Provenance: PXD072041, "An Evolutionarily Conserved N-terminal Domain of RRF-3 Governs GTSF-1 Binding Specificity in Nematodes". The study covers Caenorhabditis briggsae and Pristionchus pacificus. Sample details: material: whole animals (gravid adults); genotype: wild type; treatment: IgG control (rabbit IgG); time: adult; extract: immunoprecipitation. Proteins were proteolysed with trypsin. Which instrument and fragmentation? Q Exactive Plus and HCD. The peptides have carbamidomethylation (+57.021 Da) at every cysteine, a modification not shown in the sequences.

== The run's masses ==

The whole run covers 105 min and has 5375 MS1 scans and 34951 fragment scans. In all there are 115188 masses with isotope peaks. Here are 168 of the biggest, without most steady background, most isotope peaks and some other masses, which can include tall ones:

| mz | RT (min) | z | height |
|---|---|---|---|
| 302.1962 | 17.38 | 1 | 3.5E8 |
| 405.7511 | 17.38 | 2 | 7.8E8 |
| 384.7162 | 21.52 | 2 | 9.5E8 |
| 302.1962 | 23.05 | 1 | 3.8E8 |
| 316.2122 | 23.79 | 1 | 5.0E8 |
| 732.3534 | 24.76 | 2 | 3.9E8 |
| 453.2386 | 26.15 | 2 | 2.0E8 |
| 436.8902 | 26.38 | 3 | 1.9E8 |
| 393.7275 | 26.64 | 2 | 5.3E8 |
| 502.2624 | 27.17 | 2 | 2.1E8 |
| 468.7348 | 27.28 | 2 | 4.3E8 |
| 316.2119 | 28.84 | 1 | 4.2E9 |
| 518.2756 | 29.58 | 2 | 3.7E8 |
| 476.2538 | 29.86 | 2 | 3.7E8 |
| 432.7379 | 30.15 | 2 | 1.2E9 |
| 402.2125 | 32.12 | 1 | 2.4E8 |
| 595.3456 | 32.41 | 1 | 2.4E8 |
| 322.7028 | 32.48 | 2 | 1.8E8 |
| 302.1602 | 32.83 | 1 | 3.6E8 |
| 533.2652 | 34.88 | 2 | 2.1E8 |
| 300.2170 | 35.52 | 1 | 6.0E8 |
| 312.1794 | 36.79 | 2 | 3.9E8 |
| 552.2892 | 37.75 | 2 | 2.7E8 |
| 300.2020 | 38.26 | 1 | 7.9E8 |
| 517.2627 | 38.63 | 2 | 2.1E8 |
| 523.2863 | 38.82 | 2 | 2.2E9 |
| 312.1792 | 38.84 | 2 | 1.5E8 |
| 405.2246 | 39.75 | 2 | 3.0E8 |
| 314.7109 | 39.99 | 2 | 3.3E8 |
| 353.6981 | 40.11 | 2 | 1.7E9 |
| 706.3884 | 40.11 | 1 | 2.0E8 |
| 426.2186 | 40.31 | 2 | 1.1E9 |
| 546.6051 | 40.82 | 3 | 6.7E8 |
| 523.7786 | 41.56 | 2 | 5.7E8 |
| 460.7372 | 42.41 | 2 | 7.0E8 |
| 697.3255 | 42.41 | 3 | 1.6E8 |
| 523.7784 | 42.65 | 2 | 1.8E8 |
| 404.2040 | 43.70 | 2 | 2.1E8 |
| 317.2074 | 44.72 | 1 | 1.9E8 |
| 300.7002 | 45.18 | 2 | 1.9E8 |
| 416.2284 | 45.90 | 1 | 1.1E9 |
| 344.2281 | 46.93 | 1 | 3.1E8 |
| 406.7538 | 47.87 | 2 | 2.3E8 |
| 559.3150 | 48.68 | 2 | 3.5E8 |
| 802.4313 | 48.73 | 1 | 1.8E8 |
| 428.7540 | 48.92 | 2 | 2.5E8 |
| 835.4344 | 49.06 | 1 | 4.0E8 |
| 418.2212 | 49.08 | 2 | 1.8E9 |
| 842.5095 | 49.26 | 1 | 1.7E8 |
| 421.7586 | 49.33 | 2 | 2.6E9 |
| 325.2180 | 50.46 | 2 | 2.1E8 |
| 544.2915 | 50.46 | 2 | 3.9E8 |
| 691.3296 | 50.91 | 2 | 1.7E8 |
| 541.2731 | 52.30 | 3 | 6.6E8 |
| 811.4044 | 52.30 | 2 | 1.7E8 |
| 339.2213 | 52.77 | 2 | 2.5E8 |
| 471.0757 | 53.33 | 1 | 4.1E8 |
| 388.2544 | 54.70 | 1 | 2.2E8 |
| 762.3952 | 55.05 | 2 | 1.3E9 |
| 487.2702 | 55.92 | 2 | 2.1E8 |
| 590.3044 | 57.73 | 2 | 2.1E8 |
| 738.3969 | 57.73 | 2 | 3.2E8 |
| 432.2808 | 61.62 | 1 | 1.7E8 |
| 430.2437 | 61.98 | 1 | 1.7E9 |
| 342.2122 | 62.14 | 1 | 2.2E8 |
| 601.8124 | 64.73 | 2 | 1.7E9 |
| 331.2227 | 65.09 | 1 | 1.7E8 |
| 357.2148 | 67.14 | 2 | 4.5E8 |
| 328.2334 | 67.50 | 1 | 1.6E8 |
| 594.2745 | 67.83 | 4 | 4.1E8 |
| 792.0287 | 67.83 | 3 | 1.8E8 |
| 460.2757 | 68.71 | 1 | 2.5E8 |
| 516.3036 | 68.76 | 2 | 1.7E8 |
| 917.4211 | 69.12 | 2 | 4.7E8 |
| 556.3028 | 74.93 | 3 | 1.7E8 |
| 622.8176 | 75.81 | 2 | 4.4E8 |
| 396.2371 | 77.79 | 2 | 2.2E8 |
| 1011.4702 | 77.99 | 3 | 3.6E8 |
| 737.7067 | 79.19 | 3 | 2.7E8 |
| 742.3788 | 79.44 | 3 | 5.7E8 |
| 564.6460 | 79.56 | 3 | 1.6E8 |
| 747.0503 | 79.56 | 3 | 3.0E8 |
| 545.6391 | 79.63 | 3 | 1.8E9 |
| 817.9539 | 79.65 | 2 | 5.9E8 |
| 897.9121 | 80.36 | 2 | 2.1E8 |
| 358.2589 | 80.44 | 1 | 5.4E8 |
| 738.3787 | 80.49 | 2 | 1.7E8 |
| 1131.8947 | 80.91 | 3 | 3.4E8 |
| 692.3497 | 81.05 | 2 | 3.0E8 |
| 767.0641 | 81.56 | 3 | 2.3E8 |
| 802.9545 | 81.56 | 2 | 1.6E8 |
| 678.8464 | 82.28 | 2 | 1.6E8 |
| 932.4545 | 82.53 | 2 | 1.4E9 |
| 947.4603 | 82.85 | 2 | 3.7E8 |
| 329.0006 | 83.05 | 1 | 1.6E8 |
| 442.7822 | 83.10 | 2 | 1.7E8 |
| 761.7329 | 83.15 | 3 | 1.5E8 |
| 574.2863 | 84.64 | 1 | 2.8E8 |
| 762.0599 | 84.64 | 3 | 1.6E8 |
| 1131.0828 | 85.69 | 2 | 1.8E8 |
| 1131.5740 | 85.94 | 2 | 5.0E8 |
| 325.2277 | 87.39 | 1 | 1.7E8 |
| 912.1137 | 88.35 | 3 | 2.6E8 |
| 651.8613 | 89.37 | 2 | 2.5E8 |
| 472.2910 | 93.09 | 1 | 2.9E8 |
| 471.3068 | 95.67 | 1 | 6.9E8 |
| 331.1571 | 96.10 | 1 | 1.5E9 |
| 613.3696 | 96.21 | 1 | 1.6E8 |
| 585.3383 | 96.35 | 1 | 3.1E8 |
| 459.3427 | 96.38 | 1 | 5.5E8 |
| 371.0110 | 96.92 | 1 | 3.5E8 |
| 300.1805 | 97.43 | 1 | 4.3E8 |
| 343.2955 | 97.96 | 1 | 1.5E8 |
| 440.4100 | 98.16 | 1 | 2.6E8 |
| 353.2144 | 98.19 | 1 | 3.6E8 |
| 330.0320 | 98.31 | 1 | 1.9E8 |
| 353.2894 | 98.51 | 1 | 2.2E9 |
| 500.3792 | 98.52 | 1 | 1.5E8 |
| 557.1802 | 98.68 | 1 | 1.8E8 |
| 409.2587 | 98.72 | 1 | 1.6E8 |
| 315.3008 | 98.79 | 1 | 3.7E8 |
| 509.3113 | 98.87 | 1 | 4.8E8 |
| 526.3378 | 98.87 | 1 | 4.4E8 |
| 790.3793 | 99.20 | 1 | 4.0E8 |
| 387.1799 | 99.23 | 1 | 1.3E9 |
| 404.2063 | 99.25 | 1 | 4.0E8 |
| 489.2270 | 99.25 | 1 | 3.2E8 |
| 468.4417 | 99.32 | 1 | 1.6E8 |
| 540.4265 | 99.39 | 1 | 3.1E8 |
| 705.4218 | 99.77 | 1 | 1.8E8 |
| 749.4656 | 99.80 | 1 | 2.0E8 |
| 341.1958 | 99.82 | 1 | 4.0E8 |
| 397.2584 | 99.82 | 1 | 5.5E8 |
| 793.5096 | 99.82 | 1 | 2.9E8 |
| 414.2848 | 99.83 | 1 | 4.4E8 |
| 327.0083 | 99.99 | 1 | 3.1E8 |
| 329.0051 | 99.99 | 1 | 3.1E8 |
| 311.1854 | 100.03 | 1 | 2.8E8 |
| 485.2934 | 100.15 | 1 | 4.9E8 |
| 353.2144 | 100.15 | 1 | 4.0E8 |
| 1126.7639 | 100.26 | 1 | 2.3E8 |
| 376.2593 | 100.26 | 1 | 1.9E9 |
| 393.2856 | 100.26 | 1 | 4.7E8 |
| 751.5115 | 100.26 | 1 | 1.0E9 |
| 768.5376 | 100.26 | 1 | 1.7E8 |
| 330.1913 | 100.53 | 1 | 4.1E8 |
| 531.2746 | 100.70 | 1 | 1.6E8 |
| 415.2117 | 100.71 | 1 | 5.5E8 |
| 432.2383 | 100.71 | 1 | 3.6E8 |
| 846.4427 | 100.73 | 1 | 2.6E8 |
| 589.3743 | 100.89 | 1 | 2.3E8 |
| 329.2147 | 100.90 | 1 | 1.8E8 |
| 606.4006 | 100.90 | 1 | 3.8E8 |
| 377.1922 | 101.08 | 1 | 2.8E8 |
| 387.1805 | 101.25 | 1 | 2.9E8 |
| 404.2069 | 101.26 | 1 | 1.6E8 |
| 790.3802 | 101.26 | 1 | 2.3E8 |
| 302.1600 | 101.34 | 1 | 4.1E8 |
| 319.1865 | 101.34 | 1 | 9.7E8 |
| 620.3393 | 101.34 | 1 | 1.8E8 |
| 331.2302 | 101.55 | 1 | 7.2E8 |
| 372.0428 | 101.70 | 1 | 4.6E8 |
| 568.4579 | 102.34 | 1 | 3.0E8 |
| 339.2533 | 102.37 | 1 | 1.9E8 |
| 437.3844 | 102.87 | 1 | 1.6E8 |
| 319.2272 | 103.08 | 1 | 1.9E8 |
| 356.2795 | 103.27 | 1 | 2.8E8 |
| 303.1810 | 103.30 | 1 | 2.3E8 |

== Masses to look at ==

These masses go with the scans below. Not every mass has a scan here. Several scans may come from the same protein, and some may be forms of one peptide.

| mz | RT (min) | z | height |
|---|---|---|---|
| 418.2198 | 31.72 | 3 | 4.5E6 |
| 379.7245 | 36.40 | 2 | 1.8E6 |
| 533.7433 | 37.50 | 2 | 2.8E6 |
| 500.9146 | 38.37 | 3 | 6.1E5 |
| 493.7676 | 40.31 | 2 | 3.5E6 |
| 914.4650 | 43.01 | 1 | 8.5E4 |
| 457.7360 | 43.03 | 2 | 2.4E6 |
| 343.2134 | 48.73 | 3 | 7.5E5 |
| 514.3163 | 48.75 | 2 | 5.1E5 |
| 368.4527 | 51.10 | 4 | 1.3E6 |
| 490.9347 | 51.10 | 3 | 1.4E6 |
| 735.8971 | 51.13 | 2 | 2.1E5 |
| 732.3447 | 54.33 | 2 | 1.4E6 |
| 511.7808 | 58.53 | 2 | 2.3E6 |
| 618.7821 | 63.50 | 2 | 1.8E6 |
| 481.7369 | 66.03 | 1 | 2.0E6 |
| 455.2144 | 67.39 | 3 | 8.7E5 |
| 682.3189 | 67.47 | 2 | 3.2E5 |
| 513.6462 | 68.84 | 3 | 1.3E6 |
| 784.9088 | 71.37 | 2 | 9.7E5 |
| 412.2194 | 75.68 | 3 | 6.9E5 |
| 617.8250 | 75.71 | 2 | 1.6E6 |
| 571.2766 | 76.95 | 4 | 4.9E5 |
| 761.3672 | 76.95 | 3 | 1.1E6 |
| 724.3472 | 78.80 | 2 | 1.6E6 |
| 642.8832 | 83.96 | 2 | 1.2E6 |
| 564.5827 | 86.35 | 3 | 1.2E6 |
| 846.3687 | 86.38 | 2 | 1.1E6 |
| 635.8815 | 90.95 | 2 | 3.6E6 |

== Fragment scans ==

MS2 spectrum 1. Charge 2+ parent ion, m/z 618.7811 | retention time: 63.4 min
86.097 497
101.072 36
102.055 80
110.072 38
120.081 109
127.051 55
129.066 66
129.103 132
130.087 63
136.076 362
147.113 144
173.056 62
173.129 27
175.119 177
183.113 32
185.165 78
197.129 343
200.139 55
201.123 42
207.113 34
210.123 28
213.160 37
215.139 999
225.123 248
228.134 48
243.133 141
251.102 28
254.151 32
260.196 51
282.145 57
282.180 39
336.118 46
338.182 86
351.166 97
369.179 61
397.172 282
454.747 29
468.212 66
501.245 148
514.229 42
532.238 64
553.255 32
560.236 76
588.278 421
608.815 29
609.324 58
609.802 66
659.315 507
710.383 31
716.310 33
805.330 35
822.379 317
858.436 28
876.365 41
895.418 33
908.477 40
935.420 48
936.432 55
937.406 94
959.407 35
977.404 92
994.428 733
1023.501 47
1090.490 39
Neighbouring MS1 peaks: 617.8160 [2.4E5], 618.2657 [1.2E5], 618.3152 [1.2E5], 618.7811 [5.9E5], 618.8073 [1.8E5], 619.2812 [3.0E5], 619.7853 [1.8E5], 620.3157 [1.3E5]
Fragment matches: y1 = 175.119, y2 = 338.182, y3 = 501.245, y4 = 588.278, y5 = 659.315, y6 = 822.379, y7 = 937.406, y8 = 994.428, b2 = 243.133, y8-NH3 = 977.404, y9-NH3 = 1090.490, b2-H2O = 225.123, b3-H2O = 282.145, b4-H2O = 397.172, b5-H2O = 560.236, a1 = 102.055, a2 = 215.139, int(GD) = 173.056, int(SY) = 251.102, int(GDY) = 336.118, immonium L/I = 86.097, immonium Y = 136.076
Peptide matches:
#1 EIGDYASYYR (confidence 99%)

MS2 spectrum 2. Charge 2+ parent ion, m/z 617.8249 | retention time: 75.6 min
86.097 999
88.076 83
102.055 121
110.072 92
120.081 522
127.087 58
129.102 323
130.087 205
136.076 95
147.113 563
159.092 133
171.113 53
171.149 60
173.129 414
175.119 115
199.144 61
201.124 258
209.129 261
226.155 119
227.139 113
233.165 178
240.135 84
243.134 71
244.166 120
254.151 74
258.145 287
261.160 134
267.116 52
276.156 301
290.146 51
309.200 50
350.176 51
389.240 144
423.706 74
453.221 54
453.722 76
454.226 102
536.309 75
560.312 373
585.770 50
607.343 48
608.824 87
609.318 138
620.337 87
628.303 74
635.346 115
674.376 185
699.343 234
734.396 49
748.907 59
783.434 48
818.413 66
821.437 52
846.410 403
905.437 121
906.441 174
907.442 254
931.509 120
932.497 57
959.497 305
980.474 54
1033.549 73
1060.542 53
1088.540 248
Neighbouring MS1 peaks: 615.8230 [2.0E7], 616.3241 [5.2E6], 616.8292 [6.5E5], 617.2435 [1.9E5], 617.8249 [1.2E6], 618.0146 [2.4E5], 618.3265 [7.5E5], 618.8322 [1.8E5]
Fragment matches: y1 = 147.113, y2 = 276.156, y3 = 389.240, y4 = 536.309, y5 = 607.343, y10++ = 560.312, b6 = 628.303, b7 = 699.343, b7++ = 350.176, b8 = 846.410, b8++ = 423.706, b9 = 959.497, b10 = 1088.540, y1-H2O = 129.102, y1-NH3 = 130.087, y2-H2O = 258.145, a8 = 818.413, a10 = 1060.542, precursor-H2O++ = 608.824, precursor-NH3++ = 609.318, int(FL-CO) = 233.165, int(LE) = 243.134, int(FL) = 261.160, immonium L/I = 86.097, immonium E = 102.055, immonium F = 120.081
Peptide matches:
#1 DRDGALAFLEK (confidence 99%)

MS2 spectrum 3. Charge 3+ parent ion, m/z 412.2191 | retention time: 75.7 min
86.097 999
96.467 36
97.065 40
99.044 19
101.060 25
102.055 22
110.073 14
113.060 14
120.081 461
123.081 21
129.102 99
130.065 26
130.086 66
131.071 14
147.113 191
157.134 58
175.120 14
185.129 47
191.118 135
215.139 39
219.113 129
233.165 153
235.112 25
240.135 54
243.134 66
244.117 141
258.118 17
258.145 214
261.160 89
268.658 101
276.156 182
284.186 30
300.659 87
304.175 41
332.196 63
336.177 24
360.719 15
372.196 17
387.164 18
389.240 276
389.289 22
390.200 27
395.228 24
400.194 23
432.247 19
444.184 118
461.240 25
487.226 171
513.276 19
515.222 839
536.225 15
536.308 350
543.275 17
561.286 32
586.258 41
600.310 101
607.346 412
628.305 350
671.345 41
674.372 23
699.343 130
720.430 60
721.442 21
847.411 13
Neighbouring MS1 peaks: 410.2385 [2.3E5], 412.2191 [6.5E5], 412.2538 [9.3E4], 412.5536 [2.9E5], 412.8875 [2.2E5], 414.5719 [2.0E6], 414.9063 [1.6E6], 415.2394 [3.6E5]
The same neutral mass as scan 2, in a different charge state and at about the same time. Shared peaks include scan 2's b6, b7, y1, y2, y3, y4 and y5.
Fragment matches: y1 = 147.113, y2 = 276.156, y3 = 389.240, y4 = 536.308, y4++ = 268.658, y5 = 607.346, y5++ = 304.175, y6 = 720.430, y6++ = 360.719, b3 = 387.164, b4 = 444.184, b5 = 515.222, b6 = 628.305, b7 = 699.343, y1-H2O = 129.102, y1-NH3 = 130.086, y2-H2O = 258.145, a5 = 487.226, a6 = 600.310, a7 = 671.345, int(AL-CO) = 157.134, int(AL) = 185.129, int(AF-CO) = 191.118, int(LE-CO) = 215.139, int(AF) = 219.113, int(FL-CO) = 233.165, int(LE) = 243.134, int(FL) = 261.160, int(LAF) = 332.196, int(FLE) = 390.200, int(RDGA) = 400.194, int(AFLE) = 461.240, immonium L/I = 86.097, immonium E = 102.055, immonium F = 120.081
Peptide matches:
#1 DRDGALAFLEK (confidence 99%)

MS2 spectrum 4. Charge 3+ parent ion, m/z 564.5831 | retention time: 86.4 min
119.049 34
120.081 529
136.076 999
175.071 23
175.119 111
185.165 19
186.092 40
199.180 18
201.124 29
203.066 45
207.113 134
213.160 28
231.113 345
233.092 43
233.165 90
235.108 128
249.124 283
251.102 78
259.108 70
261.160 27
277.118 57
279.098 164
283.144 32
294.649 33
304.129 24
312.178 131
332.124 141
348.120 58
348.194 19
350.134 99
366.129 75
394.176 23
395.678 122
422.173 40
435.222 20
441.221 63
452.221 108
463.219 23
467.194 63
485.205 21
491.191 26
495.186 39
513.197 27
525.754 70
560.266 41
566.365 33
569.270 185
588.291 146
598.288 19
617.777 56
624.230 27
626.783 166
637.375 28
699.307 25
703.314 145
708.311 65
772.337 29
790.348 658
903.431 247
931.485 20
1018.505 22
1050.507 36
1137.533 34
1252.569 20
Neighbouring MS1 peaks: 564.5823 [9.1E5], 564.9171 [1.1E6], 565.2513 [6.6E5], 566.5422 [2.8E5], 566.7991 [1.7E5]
Fragment matches: y1 = 175.119, y2 = 312.178, y3 = 441.221, y4 = 588.291, y4++ = 294.649, y5 = 703.314, y6 = 790.348, y6++ = 395.678, y7 = 903.431, y7++ = 452.221, y8 = 1050.507, y8++ = 525.754, y9 = 1137.533, y9++ = 569.270, y10 = 1252.569, y10++ = 626.783, y11++ = 708.311, b2 = 277.118, y6-H2O = 772.337, y9-H2O++ = 560.266, y10-H2O++ = 617.777, y11-H2O++ = 699.307, b2-H2O = 259.108, b3-H2O = 422.173, b5-H2O = 624.230, a2 = 249.124, int(DS-CO) = 175.071, int(IS) = 201.124, int(DS) = 203.066, int(SF-CO) = 207.113, int(FI-CO) = 233.165, int(SF) = 235.108, int(YD-CO) = 251.102, int(FI) = 261.160, int(YD) = 279.098, int(DSF-H2O) = 332.124, int(YDS-H2O) = 348.120, int(SFI) = 348.194, int(DSF) = 350.134, int(YDS) = 366.129, int(SFIS) = 435.222, int(DSFI) = 463.219, int(FYDS) = 513.197, immonium F = 120.081, immonium Y = 136.076
Peptide matches:
#1 EFYDSFISDFEHR (confidence 99%)

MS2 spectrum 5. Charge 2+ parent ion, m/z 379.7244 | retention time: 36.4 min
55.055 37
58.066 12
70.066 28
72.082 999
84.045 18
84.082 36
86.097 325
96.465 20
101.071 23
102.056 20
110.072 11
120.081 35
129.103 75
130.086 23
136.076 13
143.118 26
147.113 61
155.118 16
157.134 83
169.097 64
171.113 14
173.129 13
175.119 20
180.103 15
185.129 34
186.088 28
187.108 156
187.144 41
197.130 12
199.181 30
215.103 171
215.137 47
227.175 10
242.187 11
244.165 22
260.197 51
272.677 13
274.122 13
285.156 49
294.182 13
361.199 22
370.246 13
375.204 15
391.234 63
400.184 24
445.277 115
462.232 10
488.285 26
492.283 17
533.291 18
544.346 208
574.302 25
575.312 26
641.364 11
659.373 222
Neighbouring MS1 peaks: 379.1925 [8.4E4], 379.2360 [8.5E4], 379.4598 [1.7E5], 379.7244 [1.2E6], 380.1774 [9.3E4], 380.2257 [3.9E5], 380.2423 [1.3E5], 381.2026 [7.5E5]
Fragment matches: y1 = 147.113, y2 = 260.197, y4 = 445.277, y5 = 544.346, y5++ = 272.677, y6 = 659.373, b2 = 215.103, y1-H2O = 129.103, y1-NH3 = 130.086, y2-H2O = 242.187, y3-H2O = 370.246, y6-H2O = 641.364, a2 = 187.108, int(GQ) = 186.088, int(VGQ) = 285.156, int(DVGQ) = 400.184, immonium V = 72.082, immonium Q-NH3 = 84.045, immonium K-NH3 = 84.082, immonium L/I = 86.097, immonium Q = 101.071
Peptide matches:
#1 VDVGQIK (confidence 98%)

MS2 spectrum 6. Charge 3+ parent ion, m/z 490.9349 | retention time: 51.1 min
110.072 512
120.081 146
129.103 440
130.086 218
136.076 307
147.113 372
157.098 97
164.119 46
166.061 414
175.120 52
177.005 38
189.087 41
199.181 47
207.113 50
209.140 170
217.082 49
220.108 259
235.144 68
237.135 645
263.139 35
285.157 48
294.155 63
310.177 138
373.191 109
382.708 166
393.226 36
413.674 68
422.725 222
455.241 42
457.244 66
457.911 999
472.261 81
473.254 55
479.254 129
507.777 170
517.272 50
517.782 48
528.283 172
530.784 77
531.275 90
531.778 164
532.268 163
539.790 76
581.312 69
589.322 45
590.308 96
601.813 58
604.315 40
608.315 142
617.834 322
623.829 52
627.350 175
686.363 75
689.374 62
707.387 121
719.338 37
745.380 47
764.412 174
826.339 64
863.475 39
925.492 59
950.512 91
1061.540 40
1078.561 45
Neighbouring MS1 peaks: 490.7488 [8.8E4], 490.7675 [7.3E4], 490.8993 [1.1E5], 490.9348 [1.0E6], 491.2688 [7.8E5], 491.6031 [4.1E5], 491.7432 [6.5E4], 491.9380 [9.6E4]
Fragment matches: y1 = 147.113, y2 = 310.177, y3 = 457.244, y4 = 528.283, y5 = 627.350, y6 = 764.412, y6++ = 382.708, y7 = 863.475, y8 = 950.512, y9 = 1078.561, y9++ = 539.790, y10++ = 589.322, y11++ = 617.834, y12++ = 686.363, y12+++ = 457.911, b2 = 237.135, b3 = 294.155, b4 = 393.226, b6 = 608.315, b7 = 707.387, b8++ = 422.725, b9++ = 472.261, b10++ = 507.777, b11++ = 581.312, y1-H2O = 129.103, y1-NH3 = 130.086, y9-NH3 = 1061.540, y9-H2O++ = 530.784, y9-NH3++ = 531.275, b6-H2O = 590.308, b7-H2O = 689.374, a2 = 209.140, int(GV) = 157.098, int(GVQ) = 285.157, int(HVAF) = 455.241, immonium H = 110.072, immonium F = 120.081, immonium Y = 136.076
Peptide matches:
#1 VHGVQSVHVAFYK (confidence 99%)

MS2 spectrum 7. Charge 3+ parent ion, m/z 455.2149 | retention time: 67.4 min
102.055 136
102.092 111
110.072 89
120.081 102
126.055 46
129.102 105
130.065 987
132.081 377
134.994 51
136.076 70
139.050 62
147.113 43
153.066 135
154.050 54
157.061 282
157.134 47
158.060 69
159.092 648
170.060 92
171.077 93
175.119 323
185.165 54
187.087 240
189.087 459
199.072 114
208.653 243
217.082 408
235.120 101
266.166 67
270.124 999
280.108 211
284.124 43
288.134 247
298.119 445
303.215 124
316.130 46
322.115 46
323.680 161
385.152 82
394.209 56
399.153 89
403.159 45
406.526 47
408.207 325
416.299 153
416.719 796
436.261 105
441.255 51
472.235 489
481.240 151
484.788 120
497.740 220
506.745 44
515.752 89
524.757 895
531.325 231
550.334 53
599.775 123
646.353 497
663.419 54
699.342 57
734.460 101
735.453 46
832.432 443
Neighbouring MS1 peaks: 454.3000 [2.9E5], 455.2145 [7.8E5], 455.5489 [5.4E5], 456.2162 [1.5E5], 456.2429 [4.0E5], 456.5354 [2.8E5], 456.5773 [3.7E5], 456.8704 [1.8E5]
Fragment matches: y1 = 175.119, y2 = 303.215, y3 = 416.299, y3++ = 208.653, y4 = 531.325, y4++ = 266.166, y5 = 646.353, y5++ = 323.680, y6 = 832.432, y6++ = 416.719, y7++ = 481.240, y8++ = 524.757, b2 = 316.130, b3 = 403.159, y6-NH3++ = 408.207, y7-H2O++ = 472.235, y8-H2O++ = 515.752, b2-H2O = 298.119, b3-H2O = 385.152, a1 = 102.055, a2 = 288.134, int(SE-CO) = 189.087, int(SE-H2O) = 199.072, int(SE) = 217.082, immonium W = 159.092
Peptide matches:
#1 EWSEWDDLKR (confidence 99%)

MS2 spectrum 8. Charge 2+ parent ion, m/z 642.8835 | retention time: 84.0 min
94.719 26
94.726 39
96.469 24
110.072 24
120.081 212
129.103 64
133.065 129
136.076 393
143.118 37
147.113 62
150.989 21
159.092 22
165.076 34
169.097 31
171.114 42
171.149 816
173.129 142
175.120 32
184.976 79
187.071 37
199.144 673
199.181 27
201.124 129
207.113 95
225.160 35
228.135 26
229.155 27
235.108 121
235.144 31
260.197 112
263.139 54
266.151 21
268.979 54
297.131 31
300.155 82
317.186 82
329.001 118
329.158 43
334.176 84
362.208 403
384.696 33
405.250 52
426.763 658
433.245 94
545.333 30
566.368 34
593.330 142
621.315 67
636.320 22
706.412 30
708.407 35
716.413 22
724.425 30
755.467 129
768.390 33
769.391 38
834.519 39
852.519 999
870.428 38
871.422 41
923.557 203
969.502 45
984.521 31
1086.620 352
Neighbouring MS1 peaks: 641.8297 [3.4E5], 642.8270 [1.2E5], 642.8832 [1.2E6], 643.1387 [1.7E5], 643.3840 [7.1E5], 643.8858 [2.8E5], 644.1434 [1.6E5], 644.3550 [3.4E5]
Fragment matches: y1 = 147.113, y2 = 260.197, y5 = 545.333, y7 = 755.467, y8 = 852.519, y8++ = 426.763, y9 = 923.557, y10 = 1086.620, b2 = 199.144, b3 = 362.208, b4 = 433.245, y1-H2O = 129.103, a2 = 171.149, a4 = 405.250, int(LG-CO) = 143.118, int(AP) = 169.097, int(LG) = 171.114, int(YA-CO) = 207.113, int(YA) = 235.108, int(VY-CO) = 235.144, int(VY) = 263.139, int(APP) = 266.151, int(VYA) = 334.176, int(PPLGLD) = 593.330, immonium Y = 136.076
Peptide matches:
#1 VVYAPPLGLDLK (confidence 99%)

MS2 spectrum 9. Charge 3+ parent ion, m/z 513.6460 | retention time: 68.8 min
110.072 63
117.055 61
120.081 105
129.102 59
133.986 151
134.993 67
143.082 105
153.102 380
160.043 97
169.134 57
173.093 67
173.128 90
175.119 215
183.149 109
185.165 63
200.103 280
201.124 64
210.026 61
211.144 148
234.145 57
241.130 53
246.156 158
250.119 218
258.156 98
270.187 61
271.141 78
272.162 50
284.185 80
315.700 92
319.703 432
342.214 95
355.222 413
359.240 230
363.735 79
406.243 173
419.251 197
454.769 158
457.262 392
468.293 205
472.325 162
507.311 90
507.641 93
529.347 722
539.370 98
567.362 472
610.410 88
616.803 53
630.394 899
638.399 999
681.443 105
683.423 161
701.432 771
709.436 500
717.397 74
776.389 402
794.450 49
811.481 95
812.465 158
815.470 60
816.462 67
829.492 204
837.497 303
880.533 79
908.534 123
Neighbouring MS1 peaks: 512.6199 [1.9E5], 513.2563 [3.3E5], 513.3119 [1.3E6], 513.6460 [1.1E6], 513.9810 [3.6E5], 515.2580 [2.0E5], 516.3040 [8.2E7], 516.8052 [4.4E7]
Fragment matches: y1 = 175.119, y2 = 246.156, y3 = 359.240, y4 = 472.325, y5 = 529.347, y6 = 630.394, y6++ = 315.700, y7 = 701.432, y8 = 829.492, b2 = 258.156, b4 = 468.293, b5 = 567.362, b5++ = 284.185, b6 = 638.399, b6++ = 319.703, b7 = 709.436, b7++ = 355.222, b8 = 837.497, b8++ = 419.251, b9 = 908.534, b9++ = 454.769, y3-NH3 = 342.214, y7-H2O = 683.423, y8-H2O = 811.481, y8-NH3 = 812.465, y8-H2O++ = 406.243, b2-NH3 = 241.130, a5 = 539.370, a7 = 681.443, a9 = 880.533, precursor-H2O+++ = 507.311, precursor-NH3+++ = 507.641, int(AA) = 143.082, int(AT) = 173.093, int(PL-CO) = 183.149, int(AQ) = 200.103, int(PL) = 211.144, int(AAQ) = 271.141, int(TGL) = 272.162
Peptide matches:
#1 TRPLVAAQATGLLAR with an M+1 precursor (confidence 99%)

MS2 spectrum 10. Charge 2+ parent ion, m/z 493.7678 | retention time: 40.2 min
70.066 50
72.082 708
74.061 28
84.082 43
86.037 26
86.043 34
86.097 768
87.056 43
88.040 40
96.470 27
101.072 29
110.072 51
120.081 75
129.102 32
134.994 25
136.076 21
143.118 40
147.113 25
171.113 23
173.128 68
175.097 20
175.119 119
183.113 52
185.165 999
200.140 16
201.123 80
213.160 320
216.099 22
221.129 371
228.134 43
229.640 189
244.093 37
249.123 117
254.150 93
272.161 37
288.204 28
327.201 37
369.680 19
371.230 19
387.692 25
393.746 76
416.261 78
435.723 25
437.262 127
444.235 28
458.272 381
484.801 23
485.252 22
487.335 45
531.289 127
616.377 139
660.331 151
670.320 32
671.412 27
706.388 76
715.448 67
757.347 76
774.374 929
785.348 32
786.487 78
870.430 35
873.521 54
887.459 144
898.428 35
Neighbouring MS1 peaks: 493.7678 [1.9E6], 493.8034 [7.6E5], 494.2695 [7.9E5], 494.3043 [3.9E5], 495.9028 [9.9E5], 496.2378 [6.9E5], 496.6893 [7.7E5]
Fragment matches: y1 = 175.119, y2 = 288.204, y3 = 416.261, y4 = 531.289, y5 = 660.331, y6 = 774.374, y6++ = 387.692, y7 = 887.459, y7++ = 444.235, b2 = 213.160, b3 = 327.201, y6-NH3 = 757.347, y7-NH3 = 870.430, y7-NH3++ = 435.723, a2 = 185.165, precursor-NH3++ = 485.252, int(LN-CO) = 200.140, int(NE-CO) = 216.099, int(LN) = 228.134, int(NE) = 244.093, immonium V = 72.082, immonium L/I = 86.097, immonium N = 87.056, immonium D = 88.040, immonium Q = 101.072
Peptide matches:
#1 VLNEDQLR (confidence 99%)

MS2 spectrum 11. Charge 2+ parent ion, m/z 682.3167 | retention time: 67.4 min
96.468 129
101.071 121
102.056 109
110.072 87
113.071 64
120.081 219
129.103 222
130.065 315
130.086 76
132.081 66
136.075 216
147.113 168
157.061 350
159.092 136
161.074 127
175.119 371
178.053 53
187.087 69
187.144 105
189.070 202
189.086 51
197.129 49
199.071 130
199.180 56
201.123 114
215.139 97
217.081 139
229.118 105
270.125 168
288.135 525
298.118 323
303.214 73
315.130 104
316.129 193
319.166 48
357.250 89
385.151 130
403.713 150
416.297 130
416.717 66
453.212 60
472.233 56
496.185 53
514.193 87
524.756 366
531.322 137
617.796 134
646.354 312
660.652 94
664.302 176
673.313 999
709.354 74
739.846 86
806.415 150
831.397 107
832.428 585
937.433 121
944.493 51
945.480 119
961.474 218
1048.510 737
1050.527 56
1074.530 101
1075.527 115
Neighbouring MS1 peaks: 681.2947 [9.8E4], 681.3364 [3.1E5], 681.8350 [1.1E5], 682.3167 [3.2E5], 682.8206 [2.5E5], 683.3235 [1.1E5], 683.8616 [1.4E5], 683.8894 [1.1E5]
Same neutral mass as scan 7, in a different charge state and at about the same time. Shared peaks include scan 7's y1, y2, y3, y4, y5, y6, y6++ and y8++.
Fragment matches: y1 = 175.119, y2 = 303.214, y3 = 416.297, y4 = 531.322, y5 = 646.354, y6 = 832.428, y6++ = 416.717, y7 = 961.474, y8 = 1048.510, y8++ = 524.756, y9++ = 617.796, b2 = 316.129, y7-H2O++ = 472.233, b2-H2O = 298.118, b3-H2O = 385.151, b4-H2O = 514.193, a1 = 102.056, a2 = 288.135, precursor-H2O++ = 673.313, int(SE-CO) = 189.086, int(SE-H2O) = 199.071, int(DL-CO) = 201.123, int(SE) = 217.081, int(DL) = 229.118, immonium W = 159.092
Peptide matches:
#1 EWSEWDDLKR (confidence 99%)

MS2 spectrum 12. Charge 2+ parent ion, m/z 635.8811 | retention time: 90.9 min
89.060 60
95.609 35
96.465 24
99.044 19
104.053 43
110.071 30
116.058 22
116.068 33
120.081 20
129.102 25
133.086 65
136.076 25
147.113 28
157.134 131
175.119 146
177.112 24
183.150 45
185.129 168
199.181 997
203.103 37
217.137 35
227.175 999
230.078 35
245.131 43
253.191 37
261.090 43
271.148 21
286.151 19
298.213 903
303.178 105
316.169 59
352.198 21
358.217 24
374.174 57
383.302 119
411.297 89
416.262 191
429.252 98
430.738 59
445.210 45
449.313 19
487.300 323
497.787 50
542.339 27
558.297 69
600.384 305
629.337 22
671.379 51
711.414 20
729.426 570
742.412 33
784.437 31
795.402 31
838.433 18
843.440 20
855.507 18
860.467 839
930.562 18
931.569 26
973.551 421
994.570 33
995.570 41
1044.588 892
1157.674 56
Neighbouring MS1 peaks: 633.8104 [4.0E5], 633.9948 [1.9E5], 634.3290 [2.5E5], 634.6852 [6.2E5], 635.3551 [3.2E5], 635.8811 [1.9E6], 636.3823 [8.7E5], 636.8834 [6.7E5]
Fragment matches: y1 = 175.119, y2 = 303.178, y3 = 416.262, y4 = 487.300, y5 = 600.384, y6 = 729.426, y7 = 860.467, y7++ = 430.738, y8 = 973.551, y9 = 1044.588, y10 = 1157.674, b2 = 227.175, b3 = 298.213, b4 = 411.297, b5 = 542.339, b6 = 671.379, b8 = 855.507, y2-NH3 = 286.151, y6-H2O = 711.414, y7-NH3 = 843.440, a2 = 199.181, a4 = 383.302, int(LA-CO) = 157.134, int(LA) = 185.129, int(LM-CO) = 217.137, int(LM) = 245.131, int(ME) = 261.090, int(ALM) = 316.169, int(LME) = 374.174, int(LALM) = 429.252, int(ALME) = 445.210, immonium M = 104.053
Peptide matches:
#1 LLALMELALQR (confidence 99%)

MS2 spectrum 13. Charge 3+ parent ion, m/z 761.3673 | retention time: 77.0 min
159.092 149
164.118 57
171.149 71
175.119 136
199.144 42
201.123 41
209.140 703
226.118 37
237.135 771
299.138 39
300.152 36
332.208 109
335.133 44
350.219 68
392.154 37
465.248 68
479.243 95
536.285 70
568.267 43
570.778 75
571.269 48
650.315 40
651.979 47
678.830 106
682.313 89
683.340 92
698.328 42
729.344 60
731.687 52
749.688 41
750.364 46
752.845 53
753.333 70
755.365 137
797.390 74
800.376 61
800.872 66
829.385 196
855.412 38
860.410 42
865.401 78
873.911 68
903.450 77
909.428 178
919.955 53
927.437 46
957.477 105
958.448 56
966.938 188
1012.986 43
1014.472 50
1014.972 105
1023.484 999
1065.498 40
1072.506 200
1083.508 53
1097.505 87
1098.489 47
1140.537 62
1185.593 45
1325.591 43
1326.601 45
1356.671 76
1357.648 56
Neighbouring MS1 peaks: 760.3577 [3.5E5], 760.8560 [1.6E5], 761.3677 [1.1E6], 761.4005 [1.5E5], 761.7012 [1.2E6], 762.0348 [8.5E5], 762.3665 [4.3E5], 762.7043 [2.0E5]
Fragment matches: y1 = 175.119, y4 = 568.267, y5 = 682.313, y6 = 829.385, y7 = 957.477, y7++ = 479.243, y8 = 1072.506, y9 = 1185.593, y10++ = 650.315, y11 = 1356.671, y11++ = 678.830, y13++ = 800.376, y14++ = 873.911, y15++ = 909.428, y16++ = 966.938, y17++ = 1023.484, b2 = 237.135, b3 = 350.219, b4 = 465.248, b5 = 536.285, b6 = 683.340, b7 = 797.390, b10 = 1097.505, b12 = 1325.591, y14-NH3++ = 865.401, y17-H2O++ = 1014.472, y17-NH3++ = 1014.972, b3-H2O = 332.208, a2 = 209.140, precursor-H2O+++ = 755.365, y13++ iso1 = 800.872, b12 iso1 = 1326.601
Peptide matches:
#1 HVLDAFNEGNIDKFNTYER (confidence 99%)

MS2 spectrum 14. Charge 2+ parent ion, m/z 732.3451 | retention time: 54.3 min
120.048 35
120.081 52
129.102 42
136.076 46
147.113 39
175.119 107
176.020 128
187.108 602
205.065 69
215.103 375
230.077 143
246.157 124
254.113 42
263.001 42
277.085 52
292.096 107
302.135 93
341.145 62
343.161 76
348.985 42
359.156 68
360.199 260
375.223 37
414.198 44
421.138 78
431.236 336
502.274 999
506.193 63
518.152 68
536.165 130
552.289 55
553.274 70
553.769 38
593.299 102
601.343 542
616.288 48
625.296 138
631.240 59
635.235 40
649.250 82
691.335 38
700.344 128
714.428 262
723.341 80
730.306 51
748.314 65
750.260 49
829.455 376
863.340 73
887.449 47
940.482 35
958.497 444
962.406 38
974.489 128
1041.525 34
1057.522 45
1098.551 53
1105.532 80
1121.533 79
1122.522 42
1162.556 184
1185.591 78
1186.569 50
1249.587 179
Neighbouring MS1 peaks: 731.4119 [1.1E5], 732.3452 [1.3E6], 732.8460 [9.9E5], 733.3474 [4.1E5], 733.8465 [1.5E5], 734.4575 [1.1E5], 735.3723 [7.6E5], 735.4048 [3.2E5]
Fragment matches: y1 = 175.119, y2 = 246.157, y3 = 360.199, y4 = 431.236, y5 = 502.274, y6 = 601.343, y7 = 714.428, y8 = 829.455, y9 = 958.497, y10 = 1105.532, y10++ = 553.274, y11 = 1162.556, y12 = 1249.587, y12++ = 625.296, b2 = 215.103, b3 = 302.135, b4 = 359.156, b5 = 506.193, b6 = 635.235, b7 = 750.260, b8 = 863.340, b9 = 962.406, y9-H2O = 940.482, y11-CH4SO = 1098.551, y12-CH4SO = 1185.591, y12-CH4SO++ = 593.299, y12-H2O++ = 616.288, b4-H2O = 341.145, a2 = 187.108, precursor-CH4SO++ = 700.344, precursor-H2O++ = 723.341, int(GM(ox)) = 205.065, int(M(ox)E) = 277.085, int(SGM(ox)) = 292.096, int(SGM(ox)E) = 421.138
Peptide matches:
#1 DVSGM(ox)EDLVAANAR (confidence 99%)

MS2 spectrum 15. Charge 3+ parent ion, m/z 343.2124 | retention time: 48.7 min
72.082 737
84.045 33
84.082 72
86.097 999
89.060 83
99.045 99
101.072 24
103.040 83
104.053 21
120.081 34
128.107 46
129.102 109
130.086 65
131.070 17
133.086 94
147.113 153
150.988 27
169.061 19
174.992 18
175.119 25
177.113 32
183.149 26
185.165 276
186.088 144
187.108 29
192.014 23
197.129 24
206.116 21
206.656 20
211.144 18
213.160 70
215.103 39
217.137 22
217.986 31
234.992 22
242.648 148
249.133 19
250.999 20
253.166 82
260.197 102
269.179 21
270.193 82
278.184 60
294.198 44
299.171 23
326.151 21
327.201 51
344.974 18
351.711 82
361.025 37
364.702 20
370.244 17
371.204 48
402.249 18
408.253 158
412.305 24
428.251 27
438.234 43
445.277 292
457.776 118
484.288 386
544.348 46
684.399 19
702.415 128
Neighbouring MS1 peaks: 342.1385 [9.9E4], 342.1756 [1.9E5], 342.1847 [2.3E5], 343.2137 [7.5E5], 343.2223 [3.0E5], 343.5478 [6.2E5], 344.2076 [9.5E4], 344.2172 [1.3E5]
Relative to scan 5, the neutral mass is about 269.18 Da heavier. Shared peaks include that scan's y1, y2, y4 and y5. Shifted by that mass: scan 5's b2 to 484.288 (b4 here).
Fragment matches: y1 = 147.113, y2 = 260.197, y4 = 445.277, y5 = 544.348, y8++ = 457.776, b2 = 270.193, b4 = 484.288, b4++ = 242.648, y1-H2O = 129.102, y1-NH3 = 130.086, y3-H2O = 370.244, y4-NH3 = 428.251, b2-NH3 = 253.166, int(GQ) = 186.088, int(VD-CO) = 187.108, int(VD) = 215.103, int(GQI) = 299.171, int(RVD) = 371.204, immonium V = 72.082, immonium Q-NH3 = 84.045, immonium K-NH3 = 84.082, immonium L/I = 86.097, immonium Q = 101.072
Peptide matches:
#1 IRVDVGQIK (confidence 99%)

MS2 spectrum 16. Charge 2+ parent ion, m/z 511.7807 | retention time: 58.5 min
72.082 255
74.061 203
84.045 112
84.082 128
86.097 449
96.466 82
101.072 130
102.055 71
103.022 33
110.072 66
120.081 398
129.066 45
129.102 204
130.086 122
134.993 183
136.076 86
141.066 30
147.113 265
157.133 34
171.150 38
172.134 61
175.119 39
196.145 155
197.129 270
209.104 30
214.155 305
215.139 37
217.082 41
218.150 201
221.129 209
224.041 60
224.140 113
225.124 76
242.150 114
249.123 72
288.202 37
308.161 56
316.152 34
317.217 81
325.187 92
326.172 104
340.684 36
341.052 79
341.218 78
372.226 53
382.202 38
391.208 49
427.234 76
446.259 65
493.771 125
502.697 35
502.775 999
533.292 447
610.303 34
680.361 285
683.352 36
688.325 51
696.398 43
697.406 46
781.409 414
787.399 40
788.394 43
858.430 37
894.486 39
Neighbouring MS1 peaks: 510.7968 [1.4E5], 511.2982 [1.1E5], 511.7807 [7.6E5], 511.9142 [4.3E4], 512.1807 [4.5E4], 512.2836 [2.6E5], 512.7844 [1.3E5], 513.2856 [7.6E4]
Fragment matches: y1 = 147.113, y2 = 218.150, y3 = 317.217, y4 = 446.259, y5 = 533.292, y6 = 680.361, y6++ = 340.684, y7 = 781.409, y7++ = 391.208, y8 = 894.486, b2 = 242.150, y1-H2O = 129.102, y1-NH3 = 130.086, y7-H2O++ = 382.202, b2-H2O = 224.140, b2-NH3 = 225.124, b3-H2O = 325.187, b3-NH3 = 326.172, b6-H2O = 688.325, b7-H2O = 787.399, b8-H2O = 858.430, a1 = 101.072, a2 = 214.155, precursor-H2O++ = 502.775, int(LT-H2O) = 197.129, int(LT) = 215.139, int(SE) = 217.082, int(TF-CO) = 221.129, int(TF) = 249.123, int(SEV) = 316.152, immonium V = 72.082, immonium T = 74.061, immonium E-H2O = 84.045, immonium K-NH3 = 84.082, immonium L/I = 86.097, immonium E = 102.055, immonium F = 120.081
Peptide matches:
#1 QLTFSEVAK (confidence 99%)

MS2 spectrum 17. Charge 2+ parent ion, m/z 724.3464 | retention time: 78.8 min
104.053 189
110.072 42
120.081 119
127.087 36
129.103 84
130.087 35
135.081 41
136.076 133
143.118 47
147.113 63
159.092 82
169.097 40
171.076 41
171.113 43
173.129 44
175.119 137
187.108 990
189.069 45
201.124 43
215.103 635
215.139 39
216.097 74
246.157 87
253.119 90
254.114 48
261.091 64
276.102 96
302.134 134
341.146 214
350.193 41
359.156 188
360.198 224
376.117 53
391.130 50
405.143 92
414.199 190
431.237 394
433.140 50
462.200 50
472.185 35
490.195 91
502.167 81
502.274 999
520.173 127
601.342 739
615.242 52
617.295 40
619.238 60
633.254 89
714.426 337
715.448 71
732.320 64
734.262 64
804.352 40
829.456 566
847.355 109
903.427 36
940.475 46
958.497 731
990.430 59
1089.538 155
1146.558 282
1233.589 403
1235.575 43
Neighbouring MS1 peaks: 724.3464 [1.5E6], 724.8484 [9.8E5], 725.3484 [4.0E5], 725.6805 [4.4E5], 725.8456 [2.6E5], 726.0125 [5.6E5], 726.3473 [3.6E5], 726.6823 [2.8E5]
Compared with scan 14, this peptide measures about 16.00 Da lighter. The peaks in common include scan 14's y2, y3, y4, y5, y6, y7, y8 and y9. Shifted by that mass: that scan's b5 to 490.195, b6 to 619.238, b7 to 734.262, b8 to 847.355, y10 to 1089.538.
Fragment matches: y1 = 175.119, y2 = 246.157, y3 = 360.198, y4 = 431.237, y5 = 502.274, y6 = 601.342, y7 = 714.426, y8 = 829.456, y9 = 958.497, y10 = 1089.538, y11 = 1146.558, y12 = 1233.589, y12++ = 617.295, b2 = 215.103, b3 = 302.134, b4 = 359.156, b5 = 490.195, b6 = 619.238, b7 = 734.262, b8 = 847.355, b4-H2O = 341.146, b5-H2O = 472.185, a2 = 187.108, a5 = 462.200, int(VA-CO) = 143.118, int(VA) = 171.113, int(GM) = 189.069, int(ME) = 261.091, int(SGM) = 276.102, int(MED) = 376.117, int(SGME) = 405.143, int(GMED) = 433.140, immonium M = 104.053
Peptide matches:
#1 DVSGMEDLVAANAR (confidence 99%)

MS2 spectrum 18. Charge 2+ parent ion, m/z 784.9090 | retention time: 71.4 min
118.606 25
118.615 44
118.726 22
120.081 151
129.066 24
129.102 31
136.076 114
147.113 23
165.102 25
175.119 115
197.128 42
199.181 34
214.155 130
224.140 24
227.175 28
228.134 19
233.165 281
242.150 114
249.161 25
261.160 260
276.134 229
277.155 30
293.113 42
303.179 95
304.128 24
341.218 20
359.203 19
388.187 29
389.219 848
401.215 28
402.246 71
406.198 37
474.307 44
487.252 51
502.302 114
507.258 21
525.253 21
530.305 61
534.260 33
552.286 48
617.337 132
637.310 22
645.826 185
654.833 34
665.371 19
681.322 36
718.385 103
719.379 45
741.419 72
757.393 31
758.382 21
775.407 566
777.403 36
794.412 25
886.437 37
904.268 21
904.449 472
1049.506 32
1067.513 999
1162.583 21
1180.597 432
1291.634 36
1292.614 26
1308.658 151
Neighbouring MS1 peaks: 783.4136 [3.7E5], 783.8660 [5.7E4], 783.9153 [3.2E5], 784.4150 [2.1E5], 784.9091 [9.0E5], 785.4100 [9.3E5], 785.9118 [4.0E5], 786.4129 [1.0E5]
Fragment matches: y1 = 175.119, y2 = 303.179, y3 = 402.246, y4 = 530.305, y5 = 617.337, y6 = 718.385, y7 = 775.407, y8 = 904.449, y9 = 1067.513, y9++ = 534.260, y10 = 1180.597, y11 = 1308.658, y11++ = 654.833, b2 = 261.160, b3 = 389.219, b4 = 502.302, b5 = 665.371, b6 = 794.412, y7-H2O = 757.393, y7-NH3 = 758.382, y8-H2O = 886.437, y9-H2O = 1049.506, y9-H2O++ = 525.253, y10-H2O = 1162.583, y11-NH3 = 1291.634, y11-H2O++ = 645.826, a2 = 233.165, a4 = 474.307, int(QI-CO) = 214.155, int(QV) = 228.134, int(QI) = 242.150, int(IY-CO) = 249.161, int(FQ) = 276.134, int(IY) = 277.155, int(YE) = 293.113, int(IYE-H2O) = 388.187, int(IYE) = 406.198, int(FQIY) = 552.286, immonium F = 120.081, immonium Y = 136.076
Peptide matches:
#1 IFQIYEGTSQVQR (confidence 99%)

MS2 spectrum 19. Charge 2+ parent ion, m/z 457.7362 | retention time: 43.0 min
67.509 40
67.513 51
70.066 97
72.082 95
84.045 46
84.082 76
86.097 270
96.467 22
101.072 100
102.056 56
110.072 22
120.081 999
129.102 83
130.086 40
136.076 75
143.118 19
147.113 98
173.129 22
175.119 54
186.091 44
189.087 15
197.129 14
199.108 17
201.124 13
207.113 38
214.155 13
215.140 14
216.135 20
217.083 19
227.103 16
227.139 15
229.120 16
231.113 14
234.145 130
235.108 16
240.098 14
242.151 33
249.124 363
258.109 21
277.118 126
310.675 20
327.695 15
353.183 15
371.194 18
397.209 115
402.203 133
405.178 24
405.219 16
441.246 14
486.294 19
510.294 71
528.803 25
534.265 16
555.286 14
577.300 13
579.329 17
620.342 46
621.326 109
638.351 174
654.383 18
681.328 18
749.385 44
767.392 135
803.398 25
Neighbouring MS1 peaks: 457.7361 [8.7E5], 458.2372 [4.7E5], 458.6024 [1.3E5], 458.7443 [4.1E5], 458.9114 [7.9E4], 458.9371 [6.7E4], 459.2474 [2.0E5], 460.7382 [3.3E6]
Fragment matches: y1 = 147.113, y2 = 234.145, y3 = 397.209, y4 = 510.294, y5 = 638.351, y6 = 767.392, b2 = 277.118, b3 = 405.178, b5 = 681.328, y1-H2O = 129.102, y1-NH3 = 130.086, y2-H2O = 216.135, y5-H2O = 620.342, y5-NH3 = 621.326, y5-H2O++ = 310.675, y6-H2O = 749.385, a2 = 249.124, int(QL-CO) = 214.155, int(EQ-H2O) = 240.098, int(QL) = 242.151, int(EQ) = 258.109, int(EQL-H2O) = 353.183, int(EQL) = 371.194, immonium E-H2O = 84.045, immonium K-NH3 = 84.082, immonium L/I = 86.097, immonium Q = 101.072, immonium E = 102.056, immonium F = 120.081, immonium Y = 136.076
Peptide matches:
#1 FEQLYSK (confidence 99%)

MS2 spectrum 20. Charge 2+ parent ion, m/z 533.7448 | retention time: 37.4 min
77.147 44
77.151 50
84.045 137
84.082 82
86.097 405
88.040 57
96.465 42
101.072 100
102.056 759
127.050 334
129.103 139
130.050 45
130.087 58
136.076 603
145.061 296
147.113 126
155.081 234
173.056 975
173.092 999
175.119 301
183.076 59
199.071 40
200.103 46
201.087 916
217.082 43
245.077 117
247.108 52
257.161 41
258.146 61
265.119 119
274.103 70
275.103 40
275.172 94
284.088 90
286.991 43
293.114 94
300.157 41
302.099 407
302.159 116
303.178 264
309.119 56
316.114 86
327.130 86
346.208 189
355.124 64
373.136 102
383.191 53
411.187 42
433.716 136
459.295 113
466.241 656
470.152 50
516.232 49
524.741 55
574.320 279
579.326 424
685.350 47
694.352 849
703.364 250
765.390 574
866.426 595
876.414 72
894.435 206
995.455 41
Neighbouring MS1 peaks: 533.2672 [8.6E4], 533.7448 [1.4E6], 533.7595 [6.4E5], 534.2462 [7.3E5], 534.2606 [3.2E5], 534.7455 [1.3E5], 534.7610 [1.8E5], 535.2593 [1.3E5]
Fragment matches: y1 = 175.119, y2 = 303.178, y3 = 466.241, y4 = 579.326, y5 = 694.352, y6 = 765.390, y7 = 894.435, b2 = 173.056, b3 = 302.099, b4 = 373.136, y7-H2O = 876.414, b3-H2O = 284.088, b4-H2O = 355.124, b5-H2O = 470.152, a2 = 145.061, a3 = 274.103, precursor-H2O++ = 524.741, int(EA-CO) = 173.092, int(EA-H2O) = 183.076, int(EA) = 201.087, int(DE-CO) = 217.082, int(DE) = 245.077, int(ADL) = 300.157, int(DEA) = 316.114, immonium E-H2O = 84.045, immonium L/I = 86.097, immonium D = 88.040, immonium Q = 101.072, immonium E = 102.056, immonium Y = 136.076
Peptide matches:
#1 GDEADLYQR (confidence 99%)

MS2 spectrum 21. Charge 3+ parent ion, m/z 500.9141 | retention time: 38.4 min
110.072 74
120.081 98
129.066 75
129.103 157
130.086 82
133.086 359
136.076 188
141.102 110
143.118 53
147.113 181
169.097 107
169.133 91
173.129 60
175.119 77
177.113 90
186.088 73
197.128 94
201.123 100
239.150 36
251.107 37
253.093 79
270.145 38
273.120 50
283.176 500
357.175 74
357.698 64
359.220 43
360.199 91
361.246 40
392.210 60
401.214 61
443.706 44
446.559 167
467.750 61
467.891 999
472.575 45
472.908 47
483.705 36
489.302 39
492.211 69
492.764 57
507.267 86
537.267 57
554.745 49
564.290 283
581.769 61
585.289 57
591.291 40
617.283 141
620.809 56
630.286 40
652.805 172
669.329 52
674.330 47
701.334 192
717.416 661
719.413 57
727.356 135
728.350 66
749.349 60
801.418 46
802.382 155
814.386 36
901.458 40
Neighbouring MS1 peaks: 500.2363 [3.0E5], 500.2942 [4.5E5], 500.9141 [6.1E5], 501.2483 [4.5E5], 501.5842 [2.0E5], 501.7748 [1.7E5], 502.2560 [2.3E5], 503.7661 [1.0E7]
Fragment matches: y1 = 147.113, y5 = 537.267, y6 = 674.330, y8 = 802.382, y9 = 901.458, y11++ = 581.769, y12++ = 617.283, y13++ = 652.805, y14++ = 701.334, y14+++ = 467.891, b2 = 197.128, y1-H2O = 129.103, y1-NH3 = 130.086, y7-H2O = 727.356, y12-CH4SO++ = 585.289, y13-CH4SO++ = 620.809, y14-CH4SO++ = 669.329, a2 = 169.133, immonium H = 110.072, immonium F = 120.081
Peptide matches:
#1 VPAANM(ox)VGAHGEGFK (confidence 99%)

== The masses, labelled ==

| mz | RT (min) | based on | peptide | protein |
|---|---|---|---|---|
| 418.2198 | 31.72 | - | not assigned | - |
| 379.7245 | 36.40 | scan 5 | VDVGQIK | 26S proteasome non-ATPase regulatory subunit 13 (A0A2A6B9J5) |
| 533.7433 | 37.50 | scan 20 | GDEADLYQR | 26S proteasome non-ATPase regulatory subunit 13 (A0A2A6B9J5) |
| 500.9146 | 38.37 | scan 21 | VPAANM(ox)VGAHGEGFK | Medium-chain specific acyl-CoA dehydrogenase, mitochondrial (A0A8R1Y8U3) |
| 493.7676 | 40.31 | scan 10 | VLNEDQLR | 26S proteasome non-ATPase regulatory subunit 13 (A0A2A6B9J5) |
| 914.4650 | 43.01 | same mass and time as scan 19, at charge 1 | FEQLYSK | 26S proteasome non-ATPase regulatory subunit 13 (A0A2A6B9J5) |
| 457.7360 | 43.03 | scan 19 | FEQLYSK | 26S proteasome non-ATPase regulatory subunit 13 (A0A2A6B9J5) |
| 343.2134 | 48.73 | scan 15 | IRVDVGQIK | 26S proteasome non-ATPase regulatory subunit 13 (A0A2A6B9J5) |
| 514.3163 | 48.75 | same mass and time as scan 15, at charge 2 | IRVDVGQIK | 26S proteasome non-ATPase regulatory subunit 13 (A0A2A6B9J5) |
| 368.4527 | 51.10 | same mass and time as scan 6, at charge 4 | VHGVQSVHVAFYK | 26S proteasome non-ATPase regulatory subunit 13 (A0A2A6B9J5) |
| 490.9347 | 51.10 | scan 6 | VHGVQSVHVAFYK | 26S proteasome non-ATPase regulatory subunit 13 (A0A2A6B9J5) |
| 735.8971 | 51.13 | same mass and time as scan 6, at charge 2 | VHGVQSVHVAFYK | 26S proteasome non-ATPase regulatory subunit 13 (A0A2A6B9J5) |
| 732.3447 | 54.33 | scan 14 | DVSGM(ox)EDLVAANAR | 26S proteasome non-ATPase regulatory subunit 13 (A0A2A6B9J5) |
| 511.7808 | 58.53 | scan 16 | QLTFSEVAK | 26S proteasome non-ATPase regulatory subunit 13 (A0A2A6B9J5) |
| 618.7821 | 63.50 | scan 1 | EIGDYASYYR | 26S proteasome non-ATPase regulatory subunit 13 (A0A2A6B9J5) |
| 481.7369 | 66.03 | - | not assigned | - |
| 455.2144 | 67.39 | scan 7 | EWSEWDDLKR | 26S proteasome non-ATPase regulatory subunit 13 (A0A2A6B9J5) |
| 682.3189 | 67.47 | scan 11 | EWSEWDDLKR | 26S proteasome non-ATPase regulatory subunit 13 (A0A2A6B9J5) |
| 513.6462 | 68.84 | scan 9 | TRPLVAAQATGLLAR with an M+1 precursor | Medium-chain specific acyl-CoA dehydrogenase, mitochondrial (A0A8R1Y8U3) |
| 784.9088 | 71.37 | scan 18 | IFQIYEGTSQVQR | Medium-chain specific acyl-CoA dehydrogenase, mitochondrial (A0A8R1Y8U3) |
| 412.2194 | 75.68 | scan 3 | DRDGALAFLEK | 26S proteasome non-ATPase regulatory subunit 13 (A0A2A6B9J5) |
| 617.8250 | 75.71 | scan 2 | DRDGALAFLEK | 26S proteasome non-ATPase regulatory subunit 13 (A0A2A6B9J5) |
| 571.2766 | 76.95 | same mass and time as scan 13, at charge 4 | HVLDAFNEGNIDKFNTYER | 26S proteasome non-ATPase regulatory subunit 13 (A0A2A6B9J5) |
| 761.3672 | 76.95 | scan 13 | HVLDAFNEGNIDKFNTYER | 26S proteasome non-ATPase regulatory subunit 13 (A0A2A6B9J5) |
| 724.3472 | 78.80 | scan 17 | DVSGMEDLVAANAR | 26S proteasome non-ATPase regulatory subunit 13 (A0A2A6B9J5) |
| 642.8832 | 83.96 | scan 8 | VVYAPPLGLDLK | 26S proteasome non-ATPase regulatory subunit 13 (A0A2A6B9J5) |
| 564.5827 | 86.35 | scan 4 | EFYDSFISDFEHR | 26S proteasome non-ATPase regulatory subunit 13 (A0A2A6B9J5) |
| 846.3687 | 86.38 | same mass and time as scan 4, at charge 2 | EFYDSFISDFEHR | 26S proteasome non-ATPase regulatory subunit 13 (A0A2A6B9J5) |
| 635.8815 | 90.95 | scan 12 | LLALMELALQR | 26S proteasome non-ATPase regulatory subunit 13 (A0A2A6B9J5) |

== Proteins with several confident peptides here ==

- Scans 1, 2, 3, 4, 5, 6, 7, 8, 10, 11, 12, 13, 14, 15, 16, 17, 19 and 20: 15 peptides of 26S proteasome non-ATPase regulatory subunit 13 (WBGene00112274, A0A2A6B9J5, Pristionchus pacificus). These scans cover residues 22-37, 50-74, 95-105, 118-126, 159-171, 179-188, 249-277, 288-298, 304-312, 354-361 and 373-386 of its 392 residues.
- Scans 9, 18 and 21: 3 peptides of Medium-chain specific acyl-CoA dehydrogenase, mitochondrial (WBGene00096476, A0A8R1Y8U3, Pristionchus pacificus). These scans cover residues 245-259, 268-282 and 384-396 of its 413 residues.